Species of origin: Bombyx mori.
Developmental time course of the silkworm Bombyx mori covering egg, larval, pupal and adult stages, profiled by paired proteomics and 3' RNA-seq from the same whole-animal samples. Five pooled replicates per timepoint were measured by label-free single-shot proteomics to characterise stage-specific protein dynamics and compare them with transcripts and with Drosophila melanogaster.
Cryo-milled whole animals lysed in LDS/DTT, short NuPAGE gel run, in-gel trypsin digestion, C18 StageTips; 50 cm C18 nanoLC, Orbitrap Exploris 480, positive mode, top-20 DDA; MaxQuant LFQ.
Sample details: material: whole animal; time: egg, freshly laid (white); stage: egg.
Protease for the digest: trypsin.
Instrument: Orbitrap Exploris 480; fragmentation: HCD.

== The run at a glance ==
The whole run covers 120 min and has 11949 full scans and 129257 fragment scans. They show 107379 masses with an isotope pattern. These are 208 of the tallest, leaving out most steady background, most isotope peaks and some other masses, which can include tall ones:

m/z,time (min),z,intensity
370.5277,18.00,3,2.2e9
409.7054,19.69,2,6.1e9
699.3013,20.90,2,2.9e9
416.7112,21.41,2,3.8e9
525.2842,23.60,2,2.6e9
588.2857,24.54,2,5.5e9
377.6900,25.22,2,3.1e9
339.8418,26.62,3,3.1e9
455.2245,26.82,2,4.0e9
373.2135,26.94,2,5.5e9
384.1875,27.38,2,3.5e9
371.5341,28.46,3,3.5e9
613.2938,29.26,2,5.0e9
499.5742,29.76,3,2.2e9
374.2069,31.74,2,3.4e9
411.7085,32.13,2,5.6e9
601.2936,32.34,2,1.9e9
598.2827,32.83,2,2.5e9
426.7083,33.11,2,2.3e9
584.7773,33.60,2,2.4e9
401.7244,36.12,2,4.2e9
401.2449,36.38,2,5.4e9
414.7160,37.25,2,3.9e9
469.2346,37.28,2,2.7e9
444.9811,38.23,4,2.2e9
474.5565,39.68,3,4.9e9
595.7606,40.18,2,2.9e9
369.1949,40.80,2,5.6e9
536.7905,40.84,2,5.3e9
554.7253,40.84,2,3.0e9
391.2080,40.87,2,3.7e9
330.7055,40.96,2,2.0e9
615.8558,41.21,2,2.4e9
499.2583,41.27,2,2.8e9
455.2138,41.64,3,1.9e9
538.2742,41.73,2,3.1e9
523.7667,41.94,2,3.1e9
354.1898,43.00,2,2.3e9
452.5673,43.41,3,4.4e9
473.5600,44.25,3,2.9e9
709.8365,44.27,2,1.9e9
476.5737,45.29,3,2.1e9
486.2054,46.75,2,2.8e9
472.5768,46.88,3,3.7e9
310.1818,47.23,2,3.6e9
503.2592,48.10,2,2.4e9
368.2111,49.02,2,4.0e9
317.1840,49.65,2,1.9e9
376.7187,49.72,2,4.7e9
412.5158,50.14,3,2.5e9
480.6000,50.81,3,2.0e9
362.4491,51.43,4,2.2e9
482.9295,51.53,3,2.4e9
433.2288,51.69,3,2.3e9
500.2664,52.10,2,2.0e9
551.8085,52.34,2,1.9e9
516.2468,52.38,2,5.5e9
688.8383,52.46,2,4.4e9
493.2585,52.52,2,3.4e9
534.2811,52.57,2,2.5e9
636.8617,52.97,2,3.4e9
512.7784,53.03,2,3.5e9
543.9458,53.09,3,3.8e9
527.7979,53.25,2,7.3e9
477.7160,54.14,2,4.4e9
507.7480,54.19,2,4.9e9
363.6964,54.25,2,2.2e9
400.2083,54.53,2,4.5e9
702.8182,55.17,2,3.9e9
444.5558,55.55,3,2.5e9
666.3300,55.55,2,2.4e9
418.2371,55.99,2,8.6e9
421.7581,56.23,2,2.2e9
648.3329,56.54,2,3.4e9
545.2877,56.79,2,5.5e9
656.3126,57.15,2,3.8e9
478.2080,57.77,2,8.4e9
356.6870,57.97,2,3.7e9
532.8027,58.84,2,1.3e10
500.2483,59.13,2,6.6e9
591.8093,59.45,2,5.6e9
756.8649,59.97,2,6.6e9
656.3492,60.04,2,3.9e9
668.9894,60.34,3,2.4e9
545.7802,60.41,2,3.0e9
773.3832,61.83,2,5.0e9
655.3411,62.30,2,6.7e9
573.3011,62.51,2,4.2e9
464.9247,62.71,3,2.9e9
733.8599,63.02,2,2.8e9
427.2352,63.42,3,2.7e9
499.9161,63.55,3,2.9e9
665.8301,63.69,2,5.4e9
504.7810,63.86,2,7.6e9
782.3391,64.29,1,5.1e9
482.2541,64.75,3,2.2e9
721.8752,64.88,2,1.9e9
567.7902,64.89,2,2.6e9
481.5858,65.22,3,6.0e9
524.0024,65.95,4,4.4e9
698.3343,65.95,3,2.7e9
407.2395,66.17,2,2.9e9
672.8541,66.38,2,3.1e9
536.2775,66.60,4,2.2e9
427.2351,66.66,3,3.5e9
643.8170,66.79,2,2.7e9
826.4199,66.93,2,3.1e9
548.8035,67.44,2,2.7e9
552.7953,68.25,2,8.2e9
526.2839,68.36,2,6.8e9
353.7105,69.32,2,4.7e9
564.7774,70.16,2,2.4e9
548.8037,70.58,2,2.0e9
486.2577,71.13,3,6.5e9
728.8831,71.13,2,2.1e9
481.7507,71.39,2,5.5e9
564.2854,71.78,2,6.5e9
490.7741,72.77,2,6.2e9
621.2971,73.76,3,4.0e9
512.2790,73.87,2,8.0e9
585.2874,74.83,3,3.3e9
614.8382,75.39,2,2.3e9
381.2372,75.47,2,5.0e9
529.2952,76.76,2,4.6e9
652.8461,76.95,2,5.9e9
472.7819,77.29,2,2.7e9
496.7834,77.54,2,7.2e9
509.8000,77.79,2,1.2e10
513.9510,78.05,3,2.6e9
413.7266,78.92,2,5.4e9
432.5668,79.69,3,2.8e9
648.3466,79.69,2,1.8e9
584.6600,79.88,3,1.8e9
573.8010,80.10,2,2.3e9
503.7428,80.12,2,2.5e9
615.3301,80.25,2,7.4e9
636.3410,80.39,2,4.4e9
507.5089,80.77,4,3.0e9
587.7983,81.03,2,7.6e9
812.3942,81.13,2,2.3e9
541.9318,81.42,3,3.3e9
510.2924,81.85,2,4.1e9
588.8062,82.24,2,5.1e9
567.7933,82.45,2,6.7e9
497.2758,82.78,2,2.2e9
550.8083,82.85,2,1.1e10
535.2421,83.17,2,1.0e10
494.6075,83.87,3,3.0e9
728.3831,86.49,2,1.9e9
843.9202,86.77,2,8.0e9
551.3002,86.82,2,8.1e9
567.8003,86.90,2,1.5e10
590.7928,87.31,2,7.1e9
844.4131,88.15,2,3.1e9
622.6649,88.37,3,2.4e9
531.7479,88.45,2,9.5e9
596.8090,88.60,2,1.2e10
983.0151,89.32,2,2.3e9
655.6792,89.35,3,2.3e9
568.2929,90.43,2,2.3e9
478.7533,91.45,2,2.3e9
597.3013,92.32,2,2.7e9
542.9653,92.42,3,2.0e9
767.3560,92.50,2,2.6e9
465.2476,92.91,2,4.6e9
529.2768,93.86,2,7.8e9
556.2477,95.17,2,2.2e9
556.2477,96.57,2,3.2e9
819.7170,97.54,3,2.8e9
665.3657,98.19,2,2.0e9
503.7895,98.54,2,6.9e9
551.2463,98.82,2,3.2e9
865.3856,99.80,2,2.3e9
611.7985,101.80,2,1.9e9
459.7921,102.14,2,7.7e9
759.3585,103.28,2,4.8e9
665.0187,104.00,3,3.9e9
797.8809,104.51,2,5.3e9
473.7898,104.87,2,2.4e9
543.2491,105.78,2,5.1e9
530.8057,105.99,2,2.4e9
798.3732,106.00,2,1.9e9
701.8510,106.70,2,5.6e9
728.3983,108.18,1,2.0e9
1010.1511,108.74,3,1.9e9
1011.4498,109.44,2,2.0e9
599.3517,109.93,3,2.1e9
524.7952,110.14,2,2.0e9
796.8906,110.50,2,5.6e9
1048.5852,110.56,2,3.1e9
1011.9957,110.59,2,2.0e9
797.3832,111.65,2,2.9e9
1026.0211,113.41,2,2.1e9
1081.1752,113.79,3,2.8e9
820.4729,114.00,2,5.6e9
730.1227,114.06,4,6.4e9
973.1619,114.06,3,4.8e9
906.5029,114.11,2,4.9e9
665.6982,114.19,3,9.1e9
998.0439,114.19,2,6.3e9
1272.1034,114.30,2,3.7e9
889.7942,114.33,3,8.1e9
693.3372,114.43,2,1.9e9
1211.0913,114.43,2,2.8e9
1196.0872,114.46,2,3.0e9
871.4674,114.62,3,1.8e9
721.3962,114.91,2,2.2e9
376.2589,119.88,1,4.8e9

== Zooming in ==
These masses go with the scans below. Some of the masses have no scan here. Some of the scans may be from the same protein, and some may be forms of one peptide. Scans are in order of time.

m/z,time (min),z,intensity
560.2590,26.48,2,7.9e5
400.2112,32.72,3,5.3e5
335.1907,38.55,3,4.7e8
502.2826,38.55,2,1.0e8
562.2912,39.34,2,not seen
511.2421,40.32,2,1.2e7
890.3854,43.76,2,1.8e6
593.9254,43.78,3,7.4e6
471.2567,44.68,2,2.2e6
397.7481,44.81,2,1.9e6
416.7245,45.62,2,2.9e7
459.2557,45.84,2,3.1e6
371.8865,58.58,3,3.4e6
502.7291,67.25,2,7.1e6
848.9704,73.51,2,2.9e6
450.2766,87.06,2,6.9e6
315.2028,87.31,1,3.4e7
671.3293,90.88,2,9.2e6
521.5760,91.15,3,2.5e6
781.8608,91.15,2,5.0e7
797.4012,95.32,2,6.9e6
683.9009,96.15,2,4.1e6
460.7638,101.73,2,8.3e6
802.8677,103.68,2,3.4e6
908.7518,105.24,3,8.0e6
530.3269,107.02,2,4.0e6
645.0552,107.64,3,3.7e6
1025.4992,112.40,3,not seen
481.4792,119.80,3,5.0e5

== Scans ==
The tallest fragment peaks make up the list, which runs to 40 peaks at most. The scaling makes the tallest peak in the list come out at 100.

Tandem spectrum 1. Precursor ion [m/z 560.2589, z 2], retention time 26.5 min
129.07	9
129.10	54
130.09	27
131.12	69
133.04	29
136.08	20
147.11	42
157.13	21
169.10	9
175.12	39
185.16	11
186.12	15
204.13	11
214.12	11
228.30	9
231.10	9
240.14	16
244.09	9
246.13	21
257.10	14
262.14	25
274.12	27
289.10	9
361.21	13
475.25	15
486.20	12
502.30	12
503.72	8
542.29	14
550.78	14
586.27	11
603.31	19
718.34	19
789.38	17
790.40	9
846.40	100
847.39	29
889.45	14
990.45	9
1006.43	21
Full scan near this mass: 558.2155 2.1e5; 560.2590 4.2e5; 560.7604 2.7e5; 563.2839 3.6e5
Best candidate: LC[Carbamidomethyl]GADQNVDK (prob. 0.99)
Source protein: Ferrochelatase (A0A8R2LY39)
Assignments:
ion	m/z
y8	846.40
y1-H2O	129.10
y1	147.11
Imm-C(cam)	133.04
y1-NH3	130.09
b2	274.12
y2	262.14
y9	1006.43
a2	246.13
y5	603.31
y6	718.34
y7	789.38
int(NV-CO)	186.12
y4	475.25
y3	361.21
int(NV)	214.12
int(GA)	129.07
int(DQ)	244.09
int(C[Carbamidomethyl]GA)	289.10
y9++	503.72

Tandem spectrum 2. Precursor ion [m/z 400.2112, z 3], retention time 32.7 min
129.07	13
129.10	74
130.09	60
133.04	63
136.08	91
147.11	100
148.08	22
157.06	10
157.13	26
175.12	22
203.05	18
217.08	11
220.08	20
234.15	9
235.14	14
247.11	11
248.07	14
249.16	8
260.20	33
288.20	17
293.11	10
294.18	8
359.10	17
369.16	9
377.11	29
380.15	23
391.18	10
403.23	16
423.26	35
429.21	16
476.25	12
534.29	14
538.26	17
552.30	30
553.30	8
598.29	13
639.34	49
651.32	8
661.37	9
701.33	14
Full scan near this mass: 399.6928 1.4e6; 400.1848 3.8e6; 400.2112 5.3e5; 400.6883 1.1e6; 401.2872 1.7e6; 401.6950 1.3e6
Best candidate: GAVYFK[Carbamidomethyl]GQSGK (prob. 0.40)
Source protein: Fascin (A0A8R2M300), if the peptide is right
Assignments:
ion	m/z
y1	147.11
Imm-Y	136.08
y1-H2O	129.10
y1-NH3	130.09
b5	538.26
b2	129.07
y5	476.25

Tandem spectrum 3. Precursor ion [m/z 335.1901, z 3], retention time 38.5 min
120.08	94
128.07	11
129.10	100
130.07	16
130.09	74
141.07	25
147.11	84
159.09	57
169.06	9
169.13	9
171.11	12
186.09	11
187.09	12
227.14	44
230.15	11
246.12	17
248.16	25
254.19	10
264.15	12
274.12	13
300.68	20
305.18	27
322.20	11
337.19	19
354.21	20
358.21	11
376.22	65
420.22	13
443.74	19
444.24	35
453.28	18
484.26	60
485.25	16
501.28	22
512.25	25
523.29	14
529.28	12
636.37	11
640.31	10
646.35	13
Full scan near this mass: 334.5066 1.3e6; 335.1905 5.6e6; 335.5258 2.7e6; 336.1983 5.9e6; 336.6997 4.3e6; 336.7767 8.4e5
Best candidate: VQGMLVAGTK (prob. 0.75)
Assignments:
ion	m/z
y1-H2O	129.10
y1	147.11
y1-NH3	130.09
y4	376.22
y9-NH3++	444.24
y3	305.18
b5-NH3	512.25
y2	248.16
a5	501.28
y9-H2O++	443.74
b5	529.28
y2-H2O	230.15
y4-H2O	358.21

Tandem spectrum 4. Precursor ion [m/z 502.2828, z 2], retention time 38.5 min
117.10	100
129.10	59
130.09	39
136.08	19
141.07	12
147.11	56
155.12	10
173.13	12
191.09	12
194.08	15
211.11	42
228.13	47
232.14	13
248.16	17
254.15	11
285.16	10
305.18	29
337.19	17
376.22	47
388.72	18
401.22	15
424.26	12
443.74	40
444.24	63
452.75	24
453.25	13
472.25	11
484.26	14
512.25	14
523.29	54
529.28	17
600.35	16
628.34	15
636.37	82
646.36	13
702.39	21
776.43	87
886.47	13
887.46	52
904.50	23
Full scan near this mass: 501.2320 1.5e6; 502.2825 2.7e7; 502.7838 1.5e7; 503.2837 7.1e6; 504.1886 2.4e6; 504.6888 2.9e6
Best candidate: VQGMLVAGTK (prob. 0.75)
Assignments:
ion	m/z
y8	776.43
y9-NH3++	444.24
y1-H2O	129.10
y1	147.11
y9-NH3	887.46
y4	376.22
b2	228.13
b2-NH3	211.11
y9-H2O++	443.74
y1-NH3	130.09
y3	305.18
y9++	452.75
y9	904.50
y7-NH3	702.39
y8++	388.72
b5	529.28
y2	248.16
int(GMLV)	401.22
b6	628.34
b5-NH3	512.25
y9-H2O	886.47
b3	285.16

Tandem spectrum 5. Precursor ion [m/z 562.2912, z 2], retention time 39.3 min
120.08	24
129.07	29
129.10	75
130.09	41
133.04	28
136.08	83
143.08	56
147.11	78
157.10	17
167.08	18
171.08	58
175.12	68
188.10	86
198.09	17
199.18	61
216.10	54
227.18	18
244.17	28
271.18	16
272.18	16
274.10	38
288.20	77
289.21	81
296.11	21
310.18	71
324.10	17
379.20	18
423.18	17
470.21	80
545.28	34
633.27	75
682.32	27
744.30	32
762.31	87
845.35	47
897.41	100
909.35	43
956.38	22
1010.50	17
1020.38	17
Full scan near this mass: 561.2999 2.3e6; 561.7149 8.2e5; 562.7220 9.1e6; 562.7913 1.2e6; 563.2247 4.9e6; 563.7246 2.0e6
Best candidate: ILSQTYENR (prob. 0.99)
Source protein: Tyrosine-protein phosphatase non-receptor type 23 (A0A8R2HT77)
Assignments:
ion	m/z
y7	897.41
Imm-Y	136.08
y1	175.12
a2	199.18
y5	682.32
b2	227.18
y8	1010.50
Likely also present: NTM[Oxidation]EYC[Carbamidomethyl]YK (2+, m/z 562.72): y1 147.11, b2 216.10, y2 310.18, y3 470.21, y4 633.27, y5 762.31, y6 909.35

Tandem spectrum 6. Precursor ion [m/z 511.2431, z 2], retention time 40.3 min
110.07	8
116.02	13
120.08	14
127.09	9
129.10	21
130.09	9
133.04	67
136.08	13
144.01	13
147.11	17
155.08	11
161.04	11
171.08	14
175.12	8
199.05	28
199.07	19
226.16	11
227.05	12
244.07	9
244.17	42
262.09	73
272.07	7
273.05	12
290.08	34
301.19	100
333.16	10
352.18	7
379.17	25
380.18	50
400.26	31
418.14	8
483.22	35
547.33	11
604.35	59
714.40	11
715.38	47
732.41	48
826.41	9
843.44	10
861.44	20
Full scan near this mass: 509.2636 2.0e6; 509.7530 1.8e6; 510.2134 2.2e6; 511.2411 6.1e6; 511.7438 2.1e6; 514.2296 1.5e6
Best candidate: C[Carbamidomethyl]EQGFVGPK (prob. 0.99)
Source protein: Fascin (A0A8R2M300)
Assignments:
ion	m/z
y3	301.19
a2	262.09
a1	133.04
y6	604.35
y7	732.41
y7-NH3	715.38
y2	244.17
b2	290.08
y4	400.26
y1-H2O	129.10
y8	861.44
y1	147.11
Imm-F	120.08
int(GP)	155.08
y5	547.33
y2-H2O	226.16
y8-H2O	843.44
int(QGF)	333.16
y1-NH3	130.09
int(GP-CO)	127.09
b3	418.14
b2-H2O	272.07

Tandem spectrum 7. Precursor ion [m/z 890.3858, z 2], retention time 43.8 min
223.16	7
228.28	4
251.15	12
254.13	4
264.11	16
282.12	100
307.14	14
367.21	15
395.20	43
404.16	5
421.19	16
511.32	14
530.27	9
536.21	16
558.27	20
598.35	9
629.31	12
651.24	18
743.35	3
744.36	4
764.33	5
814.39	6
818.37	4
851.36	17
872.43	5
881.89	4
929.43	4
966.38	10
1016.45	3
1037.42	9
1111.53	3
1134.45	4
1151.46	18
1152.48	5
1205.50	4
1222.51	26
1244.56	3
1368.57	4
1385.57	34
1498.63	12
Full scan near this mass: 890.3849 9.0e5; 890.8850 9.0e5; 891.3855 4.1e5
Best candidate: SGHLYANADSIDDNC[Carbamidomethyl]K (prob. 0.99)
Source protein: Fascin (A0A8R2M300)
Assignments:
ion	m/z
b3	282.12
b4	395.20
y12	1385.57
y11	1222.51
b5	558.27
y10	1151.46
y5	651.24
y7	851.36
y3	421.19
b3-H2O	264.11
y4	536.21
a4	367.21
y2	307.14
b6	629.31
int(HL)	251.15
y13	1498.63
y8	966.38
y9	1037.42
a5	530.27
int(HL-CO)	223.16
b8	814.39
y3-NH3	404.16
y6	764.33
a3	254.13
b7	743.35
b11-H2O	1111.53
b10	1016.45
b12	1244.56

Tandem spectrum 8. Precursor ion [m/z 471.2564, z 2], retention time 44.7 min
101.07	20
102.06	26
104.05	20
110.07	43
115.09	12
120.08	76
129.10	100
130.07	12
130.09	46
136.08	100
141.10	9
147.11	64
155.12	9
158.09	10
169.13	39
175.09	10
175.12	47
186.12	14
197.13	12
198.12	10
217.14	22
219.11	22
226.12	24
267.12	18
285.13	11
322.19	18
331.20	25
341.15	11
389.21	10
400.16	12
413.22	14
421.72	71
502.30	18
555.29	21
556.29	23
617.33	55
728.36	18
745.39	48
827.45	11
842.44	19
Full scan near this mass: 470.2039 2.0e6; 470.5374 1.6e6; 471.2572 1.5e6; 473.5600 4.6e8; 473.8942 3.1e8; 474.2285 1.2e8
Best candidate: VPQDIVDR (prob. 0.99)
Source protein: Tyrosine-protein phosphatase non-receptor type 23 (A0A8R2HT77)
Assignments:
ion	m/z
y7++	421.72
y5	617.33
y6	745.39
y1	175.12
a2	169.13
Imm-Q	101.07
y7	842.44
y6-NH3	728.36
y4	502.30
b2	197.13
int(PQD)	341.15
y1-NH3	158.09
y3	389.21

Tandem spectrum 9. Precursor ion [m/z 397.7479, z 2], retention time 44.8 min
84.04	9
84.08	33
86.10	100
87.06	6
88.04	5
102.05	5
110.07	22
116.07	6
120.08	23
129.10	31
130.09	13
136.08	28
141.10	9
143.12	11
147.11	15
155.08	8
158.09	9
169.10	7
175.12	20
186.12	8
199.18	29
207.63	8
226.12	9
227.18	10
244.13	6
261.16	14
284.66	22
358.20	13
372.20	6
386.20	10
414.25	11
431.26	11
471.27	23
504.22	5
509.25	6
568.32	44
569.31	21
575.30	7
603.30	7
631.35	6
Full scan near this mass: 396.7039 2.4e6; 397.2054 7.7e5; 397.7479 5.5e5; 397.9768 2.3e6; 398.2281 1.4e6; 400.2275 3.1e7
Best candidate: ILPGPAAR (prob. 0.70)
Source protein: DNA mismatch repair proteins mutS family domain-containing protein (A0A8R1WRF2), if the peptide is right
Assignments:
ion	m/z
Imm-L/I	86.10
y6	568.32
a2	199.18
y5	471.27
y6++	284.66
y1	175.12
y4	414.25
b2	227.18
int(GPA)	226.12
y1-NH3	158.09
int(PA-CO)	141.10
int(PG)	155.08
y4++	207.63
int(PA)	169.10

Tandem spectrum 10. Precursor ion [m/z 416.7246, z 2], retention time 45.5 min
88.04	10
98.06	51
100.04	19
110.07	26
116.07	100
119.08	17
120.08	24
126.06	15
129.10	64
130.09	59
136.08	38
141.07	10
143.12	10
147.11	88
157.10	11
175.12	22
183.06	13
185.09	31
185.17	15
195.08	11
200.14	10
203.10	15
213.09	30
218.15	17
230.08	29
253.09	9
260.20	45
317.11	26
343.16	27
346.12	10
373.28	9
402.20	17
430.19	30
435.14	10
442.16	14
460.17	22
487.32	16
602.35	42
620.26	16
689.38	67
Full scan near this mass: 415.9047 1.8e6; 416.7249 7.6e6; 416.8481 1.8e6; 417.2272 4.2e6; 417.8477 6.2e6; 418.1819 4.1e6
Best candidate: DENTLLK (prob. 0.60) / ETDLNLK (prob. 0.15)
Different peptides fit this precursor.
Assignments for the first candidate:
ion	m/z
y1	147.11
y1-H2O	129.10
y1-NH3	130.09
y2	260.20
b4	460.17
b4-H2O	442.16
a1	88.04
y3	373.28

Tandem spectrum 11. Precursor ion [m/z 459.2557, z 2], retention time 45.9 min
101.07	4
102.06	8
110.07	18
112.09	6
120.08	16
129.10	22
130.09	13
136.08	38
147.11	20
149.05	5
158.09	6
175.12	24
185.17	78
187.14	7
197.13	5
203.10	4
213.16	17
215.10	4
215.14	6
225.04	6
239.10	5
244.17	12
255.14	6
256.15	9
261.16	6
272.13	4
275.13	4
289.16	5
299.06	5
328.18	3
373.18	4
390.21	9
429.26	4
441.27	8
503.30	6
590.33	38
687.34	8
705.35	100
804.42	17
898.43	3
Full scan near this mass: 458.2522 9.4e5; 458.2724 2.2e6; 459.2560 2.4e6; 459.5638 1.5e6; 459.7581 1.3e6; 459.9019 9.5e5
Best candidate: LVDSLTNR (prob. 0.99)
Source protein: Tyrosine-protein phosphatase non-receptor type 23 (A0A8R2HT77)
Assignments:
ion	m/z
y6	705.35
a2	185.17
y5	590.33
y1	175.12
b2	213.16
y7	804.42
y3	390.21
y6-H2O	687.34
y4	503.30
Imm-R-NH3	112.09
y1-NH3	158.09
y2	289.16
y2-NH3	272.13
int(VD)	215.10
y3-NH3	373.18
b3	328.18

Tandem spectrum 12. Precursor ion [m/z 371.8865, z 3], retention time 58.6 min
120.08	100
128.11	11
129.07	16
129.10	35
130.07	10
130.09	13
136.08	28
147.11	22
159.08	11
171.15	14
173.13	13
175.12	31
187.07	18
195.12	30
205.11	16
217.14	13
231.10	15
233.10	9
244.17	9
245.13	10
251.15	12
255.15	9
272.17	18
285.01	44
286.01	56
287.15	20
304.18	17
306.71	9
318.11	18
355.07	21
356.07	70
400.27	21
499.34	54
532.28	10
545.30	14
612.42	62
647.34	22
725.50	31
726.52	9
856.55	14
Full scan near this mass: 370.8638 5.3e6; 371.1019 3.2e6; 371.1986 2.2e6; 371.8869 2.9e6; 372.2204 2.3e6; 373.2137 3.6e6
Best candidate: AGEMLLVKPR (prob. 0.99)
Source protein: Protein FAM114A2 (A0A8R1WFB5)
Assignments:
ion	m/z
y5	612.42
y4	499.34
y6	725.50
y1	175.12
y3	400.27
int(GEM)	318.11
y2	272.17
b2	129.07
y7	856.55
y5++	306.71
y2-NH3	255.15

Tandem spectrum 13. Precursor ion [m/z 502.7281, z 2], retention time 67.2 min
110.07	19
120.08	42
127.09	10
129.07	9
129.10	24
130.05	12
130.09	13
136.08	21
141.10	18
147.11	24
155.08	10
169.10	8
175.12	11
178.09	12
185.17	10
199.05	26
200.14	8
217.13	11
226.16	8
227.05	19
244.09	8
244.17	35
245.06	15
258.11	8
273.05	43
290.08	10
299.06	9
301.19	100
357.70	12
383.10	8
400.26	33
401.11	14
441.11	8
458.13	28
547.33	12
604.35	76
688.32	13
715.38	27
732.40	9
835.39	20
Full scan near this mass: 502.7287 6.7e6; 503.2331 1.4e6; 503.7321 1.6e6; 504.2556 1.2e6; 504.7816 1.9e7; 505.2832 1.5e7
Compared with scan 6, the neutral mass is about 17.03 Da lighter. The peaks in common include that scan's b2, y1, y2, y3, y4, y5 and y6. Shifted by that mass: scan 6's b3 to 401.11, y7 to 715.38.
Best candidate: C[Carbamidomethyl]EQ[Ammonia-loss]GFVGPK (prob. 0.55)
Source protein: Fascin (A0A8R2M300), if the peptide is right
Assignments:
ion	m/z
y3	301.19
y6	604.35
Imm-F	120.08
y2	244.17
y4	400.26
b4	458.13
y7	715.38
y1-H2O	129.10
y1	147.11
b3	401.11
y1-NH3	130.09
y5	547.33
int(GP-CO)	127.09
int(GP)	155.08
b2	290.08
b4-NH3	441.11
y2-H2O	226.16
b3-H2O	383.10

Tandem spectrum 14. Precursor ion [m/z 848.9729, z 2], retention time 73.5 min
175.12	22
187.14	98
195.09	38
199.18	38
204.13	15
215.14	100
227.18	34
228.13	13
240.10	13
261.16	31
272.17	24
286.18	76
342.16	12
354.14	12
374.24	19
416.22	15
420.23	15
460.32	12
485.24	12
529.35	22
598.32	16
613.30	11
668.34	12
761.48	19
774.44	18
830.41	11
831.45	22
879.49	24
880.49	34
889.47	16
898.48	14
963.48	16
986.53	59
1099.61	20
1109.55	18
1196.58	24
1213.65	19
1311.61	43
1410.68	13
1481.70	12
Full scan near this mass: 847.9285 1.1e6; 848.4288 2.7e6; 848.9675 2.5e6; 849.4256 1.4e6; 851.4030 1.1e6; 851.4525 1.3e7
Best candidate: ILEQNLGAQENIINK (prob. 0.90)
Source protein: Tyrosine-protein phosphatase non-receptor type 23 (A0A8R2HT77)
Assignments:
ion	m/z
y9	986.53
a2	199.18
b2	227.18
y2	261.16
y10	1099.61
y3	374.24
y11	1213.65
b5	598.32
int(LEQN)	485.24

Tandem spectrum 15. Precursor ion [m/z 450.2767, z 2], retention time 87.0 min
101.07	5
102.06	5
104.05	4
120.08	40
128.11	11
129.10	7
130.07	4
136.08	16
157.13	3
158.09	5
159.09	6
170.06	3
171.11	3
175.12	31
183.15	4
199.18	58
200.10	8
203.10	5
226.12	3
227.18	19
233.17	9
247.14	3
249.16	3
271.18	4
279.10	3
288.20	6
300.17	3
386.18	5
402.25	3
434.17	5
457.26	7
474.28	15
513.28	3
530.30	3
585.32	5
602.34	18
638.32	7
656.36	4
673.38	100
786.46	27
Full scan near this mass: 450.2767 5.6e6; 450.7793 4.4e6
Best candidate: LLAQWLR (prob. 0.98)
Source protein: DNA mismatch repair proteins mutS family domain-containing protein (A0A8R1WRF2)
Assignments:
ion	m/z
y5	673.38
a2	199.18
y1	175.12
y6	786.46
b2	227.18
y4	602.34
y3	474.28
int(AQ)	200.10
y3-NH3	457.26
y2	288.20
Imm-W	159.09
Imm-Q	101.07
y1-NH3	158.09
y4-NH3	585.32
int(AQW)	386.18
y2-NH3	271.18
y5-NH3	656.36
int(WL)	300.17

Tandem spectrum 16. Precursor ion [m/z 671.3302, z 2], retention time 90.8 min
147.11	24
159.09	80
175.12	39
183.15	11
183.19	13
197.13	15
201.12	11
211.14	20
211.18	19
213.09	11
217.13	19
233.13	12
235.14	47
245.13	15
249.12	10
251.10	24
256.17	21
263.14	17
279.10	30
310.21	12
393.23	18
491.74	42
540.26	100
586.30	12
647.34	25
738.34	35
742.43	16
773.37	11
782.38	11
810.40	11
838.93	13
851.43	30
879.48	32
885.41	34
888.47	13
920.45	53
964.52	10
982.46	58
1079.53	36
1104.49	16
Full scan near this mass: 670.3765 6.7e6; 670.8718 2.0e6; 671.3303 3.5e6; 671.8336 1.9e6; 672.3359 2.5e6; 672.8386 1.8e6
Best candidate: YVPPFTEDAFR (prob. 0.99)
Source protein: Ferrochelatase (A0A8R2LY39)
Assignments:
ion	m/z
y9++	540.26
y8	982.46
a2	235.14
y8++	491.74
y1	175.12
y9	1079.53
y6	738.34
y7	885.41
y3	393.23
b2	263.14
b2-H2O	245.13
int(VP)	197.13
int(FT)	249.12

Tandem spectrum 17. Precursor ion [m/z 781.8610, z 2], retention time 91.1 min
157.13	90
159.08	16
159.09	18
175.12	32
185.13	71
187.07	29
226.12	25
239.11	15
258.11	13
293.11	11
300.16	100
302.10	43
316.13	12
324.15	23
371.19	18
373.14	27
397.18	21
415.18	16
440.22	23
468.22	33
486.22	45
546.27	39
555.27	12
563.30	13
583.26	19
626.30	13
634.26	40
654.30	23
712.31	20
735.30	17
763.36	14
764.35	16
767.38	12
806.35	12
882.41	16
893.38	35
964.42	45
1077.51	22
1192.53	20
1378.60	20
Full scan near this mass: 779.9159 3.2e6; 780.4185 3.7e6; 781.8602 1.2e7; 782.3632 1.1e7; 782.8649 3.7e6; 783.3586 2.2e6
Best candidate: LADADLASATHWEY (prob. 0.99)
Source protein: Fascin (A0A8R2M300)
Assignments:
ion	m/z
b3	300.16
a2	157.13
b2	185.13
b5	486.22
y8	964.42
int(DAD)	302.10
y4	634.26
y7	893.38
int(AD)	187.07
int(ADAD)	373.14
int(HW)	324.15
y9	1077.51
int(SATH)	397.18
y10	1192.53
y12	1378.60
b4	371.19
Imm-W	159.09
int(DADL)	415.18
int(AS)	159.08
int(TH)	239.11
int(ADA)	258.11
int(WE)	316.13
y6	806.35
y2-H2O	293.11

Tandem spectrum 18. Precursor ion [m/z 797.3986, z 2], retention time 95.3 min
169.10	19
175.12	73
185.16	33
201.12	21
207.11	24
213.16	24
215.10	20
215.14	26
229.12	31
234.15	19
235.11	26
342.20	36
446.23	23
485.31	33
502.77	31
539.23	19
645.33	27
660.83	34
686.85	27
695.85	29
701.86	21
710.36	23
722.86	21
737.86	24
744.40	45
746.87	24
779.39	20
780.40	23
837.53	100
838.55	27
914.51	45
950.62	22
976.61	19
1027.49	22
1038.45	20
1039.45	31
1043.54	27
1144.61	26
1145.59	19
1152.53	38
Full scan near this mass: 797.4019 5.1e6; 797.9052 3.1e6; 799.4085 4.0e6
Best candidate: VDFSTEGLVQDLNR as its M+1 isotope (prob. 0.99)
Source protein: DNA mismatch repair proteins mutS family domain-containing protein (A0A8R1WRF2)
Assignments:
ion	m/z
y1	175.12
y6	744.40
y8	914.51
y5	645.33
y9	1043.54
y10	1144.61
b2	215.10

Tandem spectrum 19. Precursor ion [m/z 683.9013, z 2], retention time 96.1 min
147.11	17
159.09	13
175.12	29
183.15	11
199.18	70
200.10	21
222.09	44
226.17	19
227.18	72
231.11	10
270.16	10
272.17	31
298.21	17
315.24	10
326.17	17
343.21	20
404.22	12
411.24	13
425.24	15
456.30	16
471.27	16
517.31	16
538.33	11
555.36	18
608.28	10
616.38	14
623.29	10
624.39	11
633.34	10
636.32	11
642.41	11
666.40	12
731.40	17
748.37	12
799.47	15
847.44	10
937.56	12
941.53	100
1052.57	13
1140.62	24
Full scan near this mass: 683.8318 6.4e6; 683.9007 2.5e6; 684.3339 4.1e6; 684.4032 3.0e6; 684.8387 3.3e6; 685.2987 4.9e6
Best candidate: LLAQPLDVLQEK (prob. 0.99)
Source protein: Tyrosine-protein phosphatase non-receptor type 23 (A0A8R2HT77)
Assignments:
ion	m/z
y8	941.53
b2	227.18
a2	199.18
y10	1140.62
int(AQ)	200.10
b3	298.21
y1	147.11
y6	731.40
int(PLD)	326.17
y8++	471.27
y5	616.38
y9-NH3	1052.57
y3	404.22

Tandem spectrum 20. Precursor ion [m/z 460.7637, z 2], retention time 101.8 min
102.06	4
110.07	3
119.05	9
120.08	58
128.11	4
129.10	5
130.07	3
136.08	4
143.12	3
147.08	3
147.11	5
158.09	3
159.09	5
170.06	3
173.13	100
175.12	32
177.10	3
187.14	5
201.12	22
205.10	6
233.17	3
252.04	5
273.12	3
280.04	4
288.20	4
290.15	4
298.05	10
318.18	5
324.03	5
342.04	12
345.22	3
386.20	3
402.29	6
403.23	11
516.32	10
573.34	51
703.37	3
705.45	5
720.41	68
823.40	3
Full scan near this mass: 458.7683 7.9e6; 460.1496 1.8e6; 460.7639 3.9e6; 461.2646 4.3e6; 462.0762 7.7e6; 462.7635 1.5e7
Best candidate: SLFGLLDR (prob. 0.99)
Source protein: DNA mismatch repair proteins mutS family domain-containing protein (A0A8R1WRF2)
Assignments:
ion	m/z
a2	173.13
y6	720.41
Imm-F	120.08
y5	573.34
y1	175.12
b2	201.12
y3	403.23
y4	516.32
int(FG)	205.10
int(LFG)	318.18
y2	290.15
y2-NH3	273.12
y1-NH3	158.09
y3-NH3	386.20
int(FG-CO)	177.10
y6-NH3	703.37

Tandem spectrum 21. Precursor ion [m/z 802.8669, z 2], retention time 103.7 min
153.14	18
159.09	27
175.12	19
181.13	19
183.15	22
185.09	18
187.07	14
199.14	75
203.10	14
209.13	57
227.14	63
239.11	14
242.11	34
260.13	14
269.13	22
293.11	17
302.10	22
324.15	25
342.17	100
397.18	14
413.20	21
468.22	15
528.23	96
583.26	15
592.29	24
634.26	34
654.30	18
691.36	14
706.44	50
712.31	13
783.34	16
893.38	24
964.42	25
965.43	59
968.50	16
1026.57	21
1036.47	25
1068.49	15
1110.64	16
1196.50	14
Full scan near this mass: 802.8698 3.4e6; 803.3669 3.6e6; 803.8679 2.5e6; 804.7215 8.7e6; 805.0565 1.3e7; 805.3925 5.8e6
Against scan 17, this peptide measures about 42.01 Da heavier. Shared peaks include that scan's y4, y7 and y8. Shifted by that mass: that scan's b2 to 227.14, b3 to 342.17, b4 to 413.20, b5 to 528.23.
Best candidate: [Acetyl]-LADADLASATHWEY (prob. 0.90)
Source protein: Fascin (A0A8R2M300)
Assignments:
ion	m/z
b3	342.17
b5	528.23
a2	199.14
b2	227.14
b2-H2O	209.13
int(SAT-H2O)	242.11
y4	634.26
Imm-W	159.09
y8	964.42
y7	893.38
int(DAD)	302.10
b4	413.20
y2-H2O	293.11
int(SATH)	397.18
int(TH)	239.11
int(SAT)	260.13
int(AD)	187.07

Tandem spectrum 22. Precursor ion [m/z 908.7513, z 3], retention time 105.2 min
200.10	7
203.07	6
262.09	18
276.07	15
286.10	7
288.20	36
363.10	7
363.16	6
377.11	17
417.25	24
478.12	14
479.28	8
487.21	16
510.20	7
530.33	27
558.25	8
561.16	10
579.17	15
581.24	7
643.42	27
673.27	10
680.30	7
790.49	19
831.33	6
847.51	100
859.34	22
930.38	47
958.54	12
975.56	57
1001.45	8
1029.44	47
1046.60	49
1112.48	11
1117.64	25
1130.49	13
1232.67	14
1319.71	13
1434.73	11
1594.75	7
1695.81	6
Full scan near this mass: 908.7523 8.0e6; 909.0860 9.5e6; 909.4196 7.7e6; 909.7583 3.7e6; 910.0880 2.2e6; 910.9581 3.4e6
Best candidate: YWHADGEAVTC[Carbamidomethyl]DSDAAQGFLLELR (prob. 0.99)
Source protein: Fascin (A0A8R2M300)
Assignments:
ion	m/z
y7	847.51
y8	975.56
y9	1046.60
b9	1029.44
b8	930.38
y2	288.20
y5	643.42
y4	530.33
y10	1117.64
y3	417.25
b7	859.34
y6	790.49
int(TC[Carbamidomethyl])	262.09
int(TC[Carbamidomethyl]D)	377.11
b3	487.21
int(C[Carbamidomethyl]D)	276.07
y11	1232.67
int(C[Carbamidomethyl]DSD)	478.12
y12	1319.71
b10	1130.49
y8-NH3	958.54
b10-H2O	1112.48
y13	1434.73
b5	673.27
a9	1001.45
b4	558.25
y8-H2O++	479.28
int(AQ)	200.10
int(C[Carbamidomethyl]DS)	363.10
y14	1594.75
int(DS)	203.07
y15	1695.81

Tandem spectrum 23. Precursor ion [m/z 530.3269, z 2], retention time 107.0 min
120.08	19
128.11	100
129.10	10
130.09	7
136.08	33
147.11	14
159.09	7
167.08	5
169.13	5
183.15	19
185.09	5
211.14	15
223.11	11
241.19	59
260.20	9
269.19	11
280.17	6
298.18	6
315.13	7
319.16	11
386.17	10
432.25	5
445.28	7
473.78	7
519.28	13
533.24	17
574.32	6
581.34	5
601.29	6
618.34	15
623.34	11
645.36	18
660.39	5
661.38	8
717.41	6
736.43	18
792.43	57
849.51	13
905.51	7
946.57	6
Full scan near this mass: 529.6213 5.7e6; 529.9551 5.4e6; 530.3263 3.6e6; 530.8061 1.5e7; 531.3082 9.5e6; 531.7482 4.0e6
Best candidate: IPLISFELK (prob. 0.99)
Source protein: Tyrosine-protein phosphatase non-receptor type 23 (A0A8R2HT77)
Assignments:
ion	m/z
Imm-F	120.08
a2	183.15
y6	736.43
b2	211.14
y1	147.11
y7	849.51
y5	623.34
y1-H2O	129.10
y2	260.20
y8++	473.78
y1-NH3	130.09
y8	946.57
Likely also present: VDPSLIGGMVVSIGDK (3+, m/z 529.62): y3 319.16, y4 432.25, y5 519.28, y6 618.34, y7 717.41

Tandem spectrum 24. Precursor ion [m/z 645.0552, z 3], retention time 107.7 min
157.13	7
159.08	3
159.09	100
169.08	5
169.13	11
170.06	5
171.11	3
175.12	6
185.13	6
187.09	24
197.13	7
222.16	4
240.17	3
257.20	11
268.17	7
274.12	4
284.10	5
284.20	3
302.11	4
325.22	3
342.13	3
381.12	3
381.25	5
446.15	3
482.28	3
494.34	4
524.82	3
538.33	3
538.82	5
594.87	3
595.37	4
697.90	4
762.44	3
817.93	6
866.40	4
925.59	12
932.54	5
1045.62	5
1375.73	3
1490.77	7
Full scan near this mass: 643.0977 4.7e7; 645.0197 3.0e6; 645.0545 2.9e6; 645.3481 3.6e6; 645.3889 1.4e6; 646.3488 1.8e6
Best candidate: ALLGLAPDEKPVLSQILR (prob. 0.60)
Source protein: Protein FAM114A2 (A0A8R1WFB5), if the peptide is right
Assignments:
ion	m/z
y8	925.59
a2	157.13
y1	175.12
b2	185.13
y12++	697.90

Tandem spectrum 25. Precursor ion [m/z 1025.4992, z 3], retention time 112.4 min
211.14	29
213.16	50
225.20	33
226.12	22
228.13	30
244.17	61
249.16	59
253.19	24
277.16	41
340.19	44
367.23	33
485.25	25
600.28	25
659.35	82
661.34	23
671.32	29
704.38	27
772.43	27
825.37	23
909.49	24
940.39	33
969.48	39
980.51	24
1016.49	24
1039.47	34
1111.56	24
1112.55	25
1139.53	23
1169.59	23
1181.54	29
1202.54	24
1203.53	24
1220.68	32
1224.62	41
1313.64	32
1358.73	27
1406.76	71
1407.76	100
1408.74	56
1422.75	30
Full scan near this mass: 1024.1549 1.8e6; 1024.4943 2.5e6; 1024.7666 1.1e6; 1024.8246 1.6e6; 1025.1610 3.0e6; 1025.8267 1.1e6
Best candidate: VIIFSQYPQYSC[Carbamidomethyl]ATTGSSLNAIADFYR as its M+2 isotope (prob. 0.90)
Source protein: Ferrochelatase (A0A8R2LY39)
Assignments:
ion	m/z
b2	213.16
y8	969.48
y12	1313.64
y5	671.32
y3	485.25
y4	600.28
y10	1169.59

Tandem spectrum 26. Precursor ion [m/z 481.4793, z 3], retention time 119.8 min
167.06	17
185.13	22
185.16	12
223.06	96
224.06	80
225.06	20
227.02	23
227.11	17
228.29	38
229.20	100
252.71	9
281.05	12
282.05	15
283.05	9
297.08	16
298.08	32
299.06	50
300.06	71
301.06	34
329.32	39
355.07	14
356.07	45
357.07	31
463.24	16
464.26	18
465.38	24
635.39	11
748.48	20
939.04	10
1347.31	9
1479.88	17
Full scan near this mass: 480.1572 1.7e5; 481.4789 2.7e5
Best candidate: unidentified

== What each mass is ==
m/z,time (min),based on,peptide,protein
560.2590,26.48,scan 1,LC[Carbamidomethyl]GADQNVDK,Ferrochelatase (A0A8R2LY39)
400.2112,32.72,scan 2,GAVYFK[Carbamidomethyl]GQSGK (only a guess),"Fascin (A0A8R2M300), if the peptide is right"
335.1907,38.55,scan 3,VQGMLVAGTK (uncertain),-
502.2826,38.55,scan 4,VQGMLVAGTK (uncertain),-
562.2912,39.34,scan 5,ILSQTYENR,Tyrosine-protein phosphatase non-receptor type 23 (A0A8R2HT77)
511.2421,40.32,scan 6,C[Carbamidomethyl]EQGFVGPK,Fascin (A0A8R2M300)
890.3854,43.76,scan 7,SGHLYANADSIDDNC[Carbamidomethyl]K,Fascin (A0A8R2M300)
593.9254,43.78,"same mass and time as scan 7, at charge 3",SGHLYANADSIDDNC[Carbamidomethyl]K,Fascin (A0A8R2M300)
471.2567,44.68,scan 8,VPQDIVDR,Tyrosine-protein phosphatase non-receptor type 23 (A0A8R2HT77)
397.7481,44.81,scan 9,ILPGPAAR (uncertain),"DNA mismatch repair proteins mutS family domain-containing protein (A0A8R1WRF2), if the peptide is right"
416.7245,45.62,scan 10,DENTLLK (uncertain),-
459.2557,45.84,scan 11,LVDSLTNR,Tyrosine-protein phosphatase non-receptor type 23 (A0A8R2HT77)
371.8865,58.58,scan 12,AGEMLLVKPR,Protein FAM114A2 (A0A8R1WFB5)
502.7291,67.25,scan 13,C[Carbamidomethyl]EQ[Ammonia-loss]GFVGPK (uncertain),"Fascin (A0A8R2M300), if the peptide is right"
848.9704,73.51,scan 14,ILEQNLGAQENIINK,Tyrosine-protein phosphatase non-receptor type 23 (A0A8R2HT77)
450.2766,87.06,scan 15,LLAQWLR,DNA mismatch repair proteins mutS family domain-containing protein (A0A8R1WRF2)
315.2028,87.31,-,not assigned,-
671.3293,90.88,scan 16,YVPPFTEDAFR,Ferrochelatase (A0A8R2LY39)
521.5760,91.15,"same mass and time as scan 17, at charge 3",LADADLASATHWEY,Fascin (A0A8R2M300)
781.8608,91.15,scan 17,LADADLASATHWEY,Fascin (A0A8R2M300)
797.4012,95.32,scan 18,VDFSTEGLVQDLNR as its M+1 isotope,DNA mismatch repair proteins mutS family domain-containing protein (A0A8R1WRF2)
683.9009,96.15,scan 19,LLAQPLDVLQEK,Tyrosine-protein phosphatase non-receptor type 23 (A0A8R2HT77)
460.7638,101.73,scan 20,SLFGLLDR,DNA mismatch repair proteins mutS family domain-containing protein (A0A8R1WRF2)
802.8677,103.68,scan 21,[Acetyl]-LADADLASATHWEY,Fascin (A0A8R2M300)
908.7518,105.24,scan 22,YWHADGEAVTC[Carbamidomethyl]DSDAAQGFLLELR,Fascin (A0A8R2M300)
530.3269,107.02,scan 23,IPLISFELK,Tyrosine-protein phosphatase non-receptor type 23 (A0A8R2HT77)
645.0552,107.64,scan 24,ALLGLAPDEKPVLSQILR (uncertain),"Protein FAM114A2 (A0A8R1WFB5), if the peptide is right"
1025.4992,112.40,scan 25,VIIFSQYPQYSC[Carbamidomethyl]ATTGSSLNAIADFYR as its M+2 isotope,Ferrochelatase (A0A8R2LY39)
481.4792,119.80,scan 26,not assigned,-

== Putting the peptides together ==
- Scans 1, 16 and 25: 3 peptides of Ferrochelatase (A0A8R2LY39). These scans cover residues 128-138, 148-174 and 384-393 of its 396 residues.
- Scans 5, 8, 11, 14, 19 and 23: 6 peptides of Tyrosine-protein phosphatase non-receptor type 23 (A0A8R2HT77). These scans cover residues 7-15, 423-430, 529-540, 616-630, 1423-1430 and 1613-1621 of its 1775 residues.
- Scans 6, 7, 17, 21 and 22: 4 peptides of Fascin (A0A8R2M300). These scans cover residues 378-393, 408-416, 449-472 and 498-511 of its 511 residues. Scans 2 and 13 may belong here too.
- Scans 15, 18 and 20: 3 peptides of DNA mismatch repair proteins mutS family domain-containing protein (A0A8R1WRF2). These scans cover residues 230-243, 326-333 and 342-348 of its 916 residues. Scan 9 may belong here too.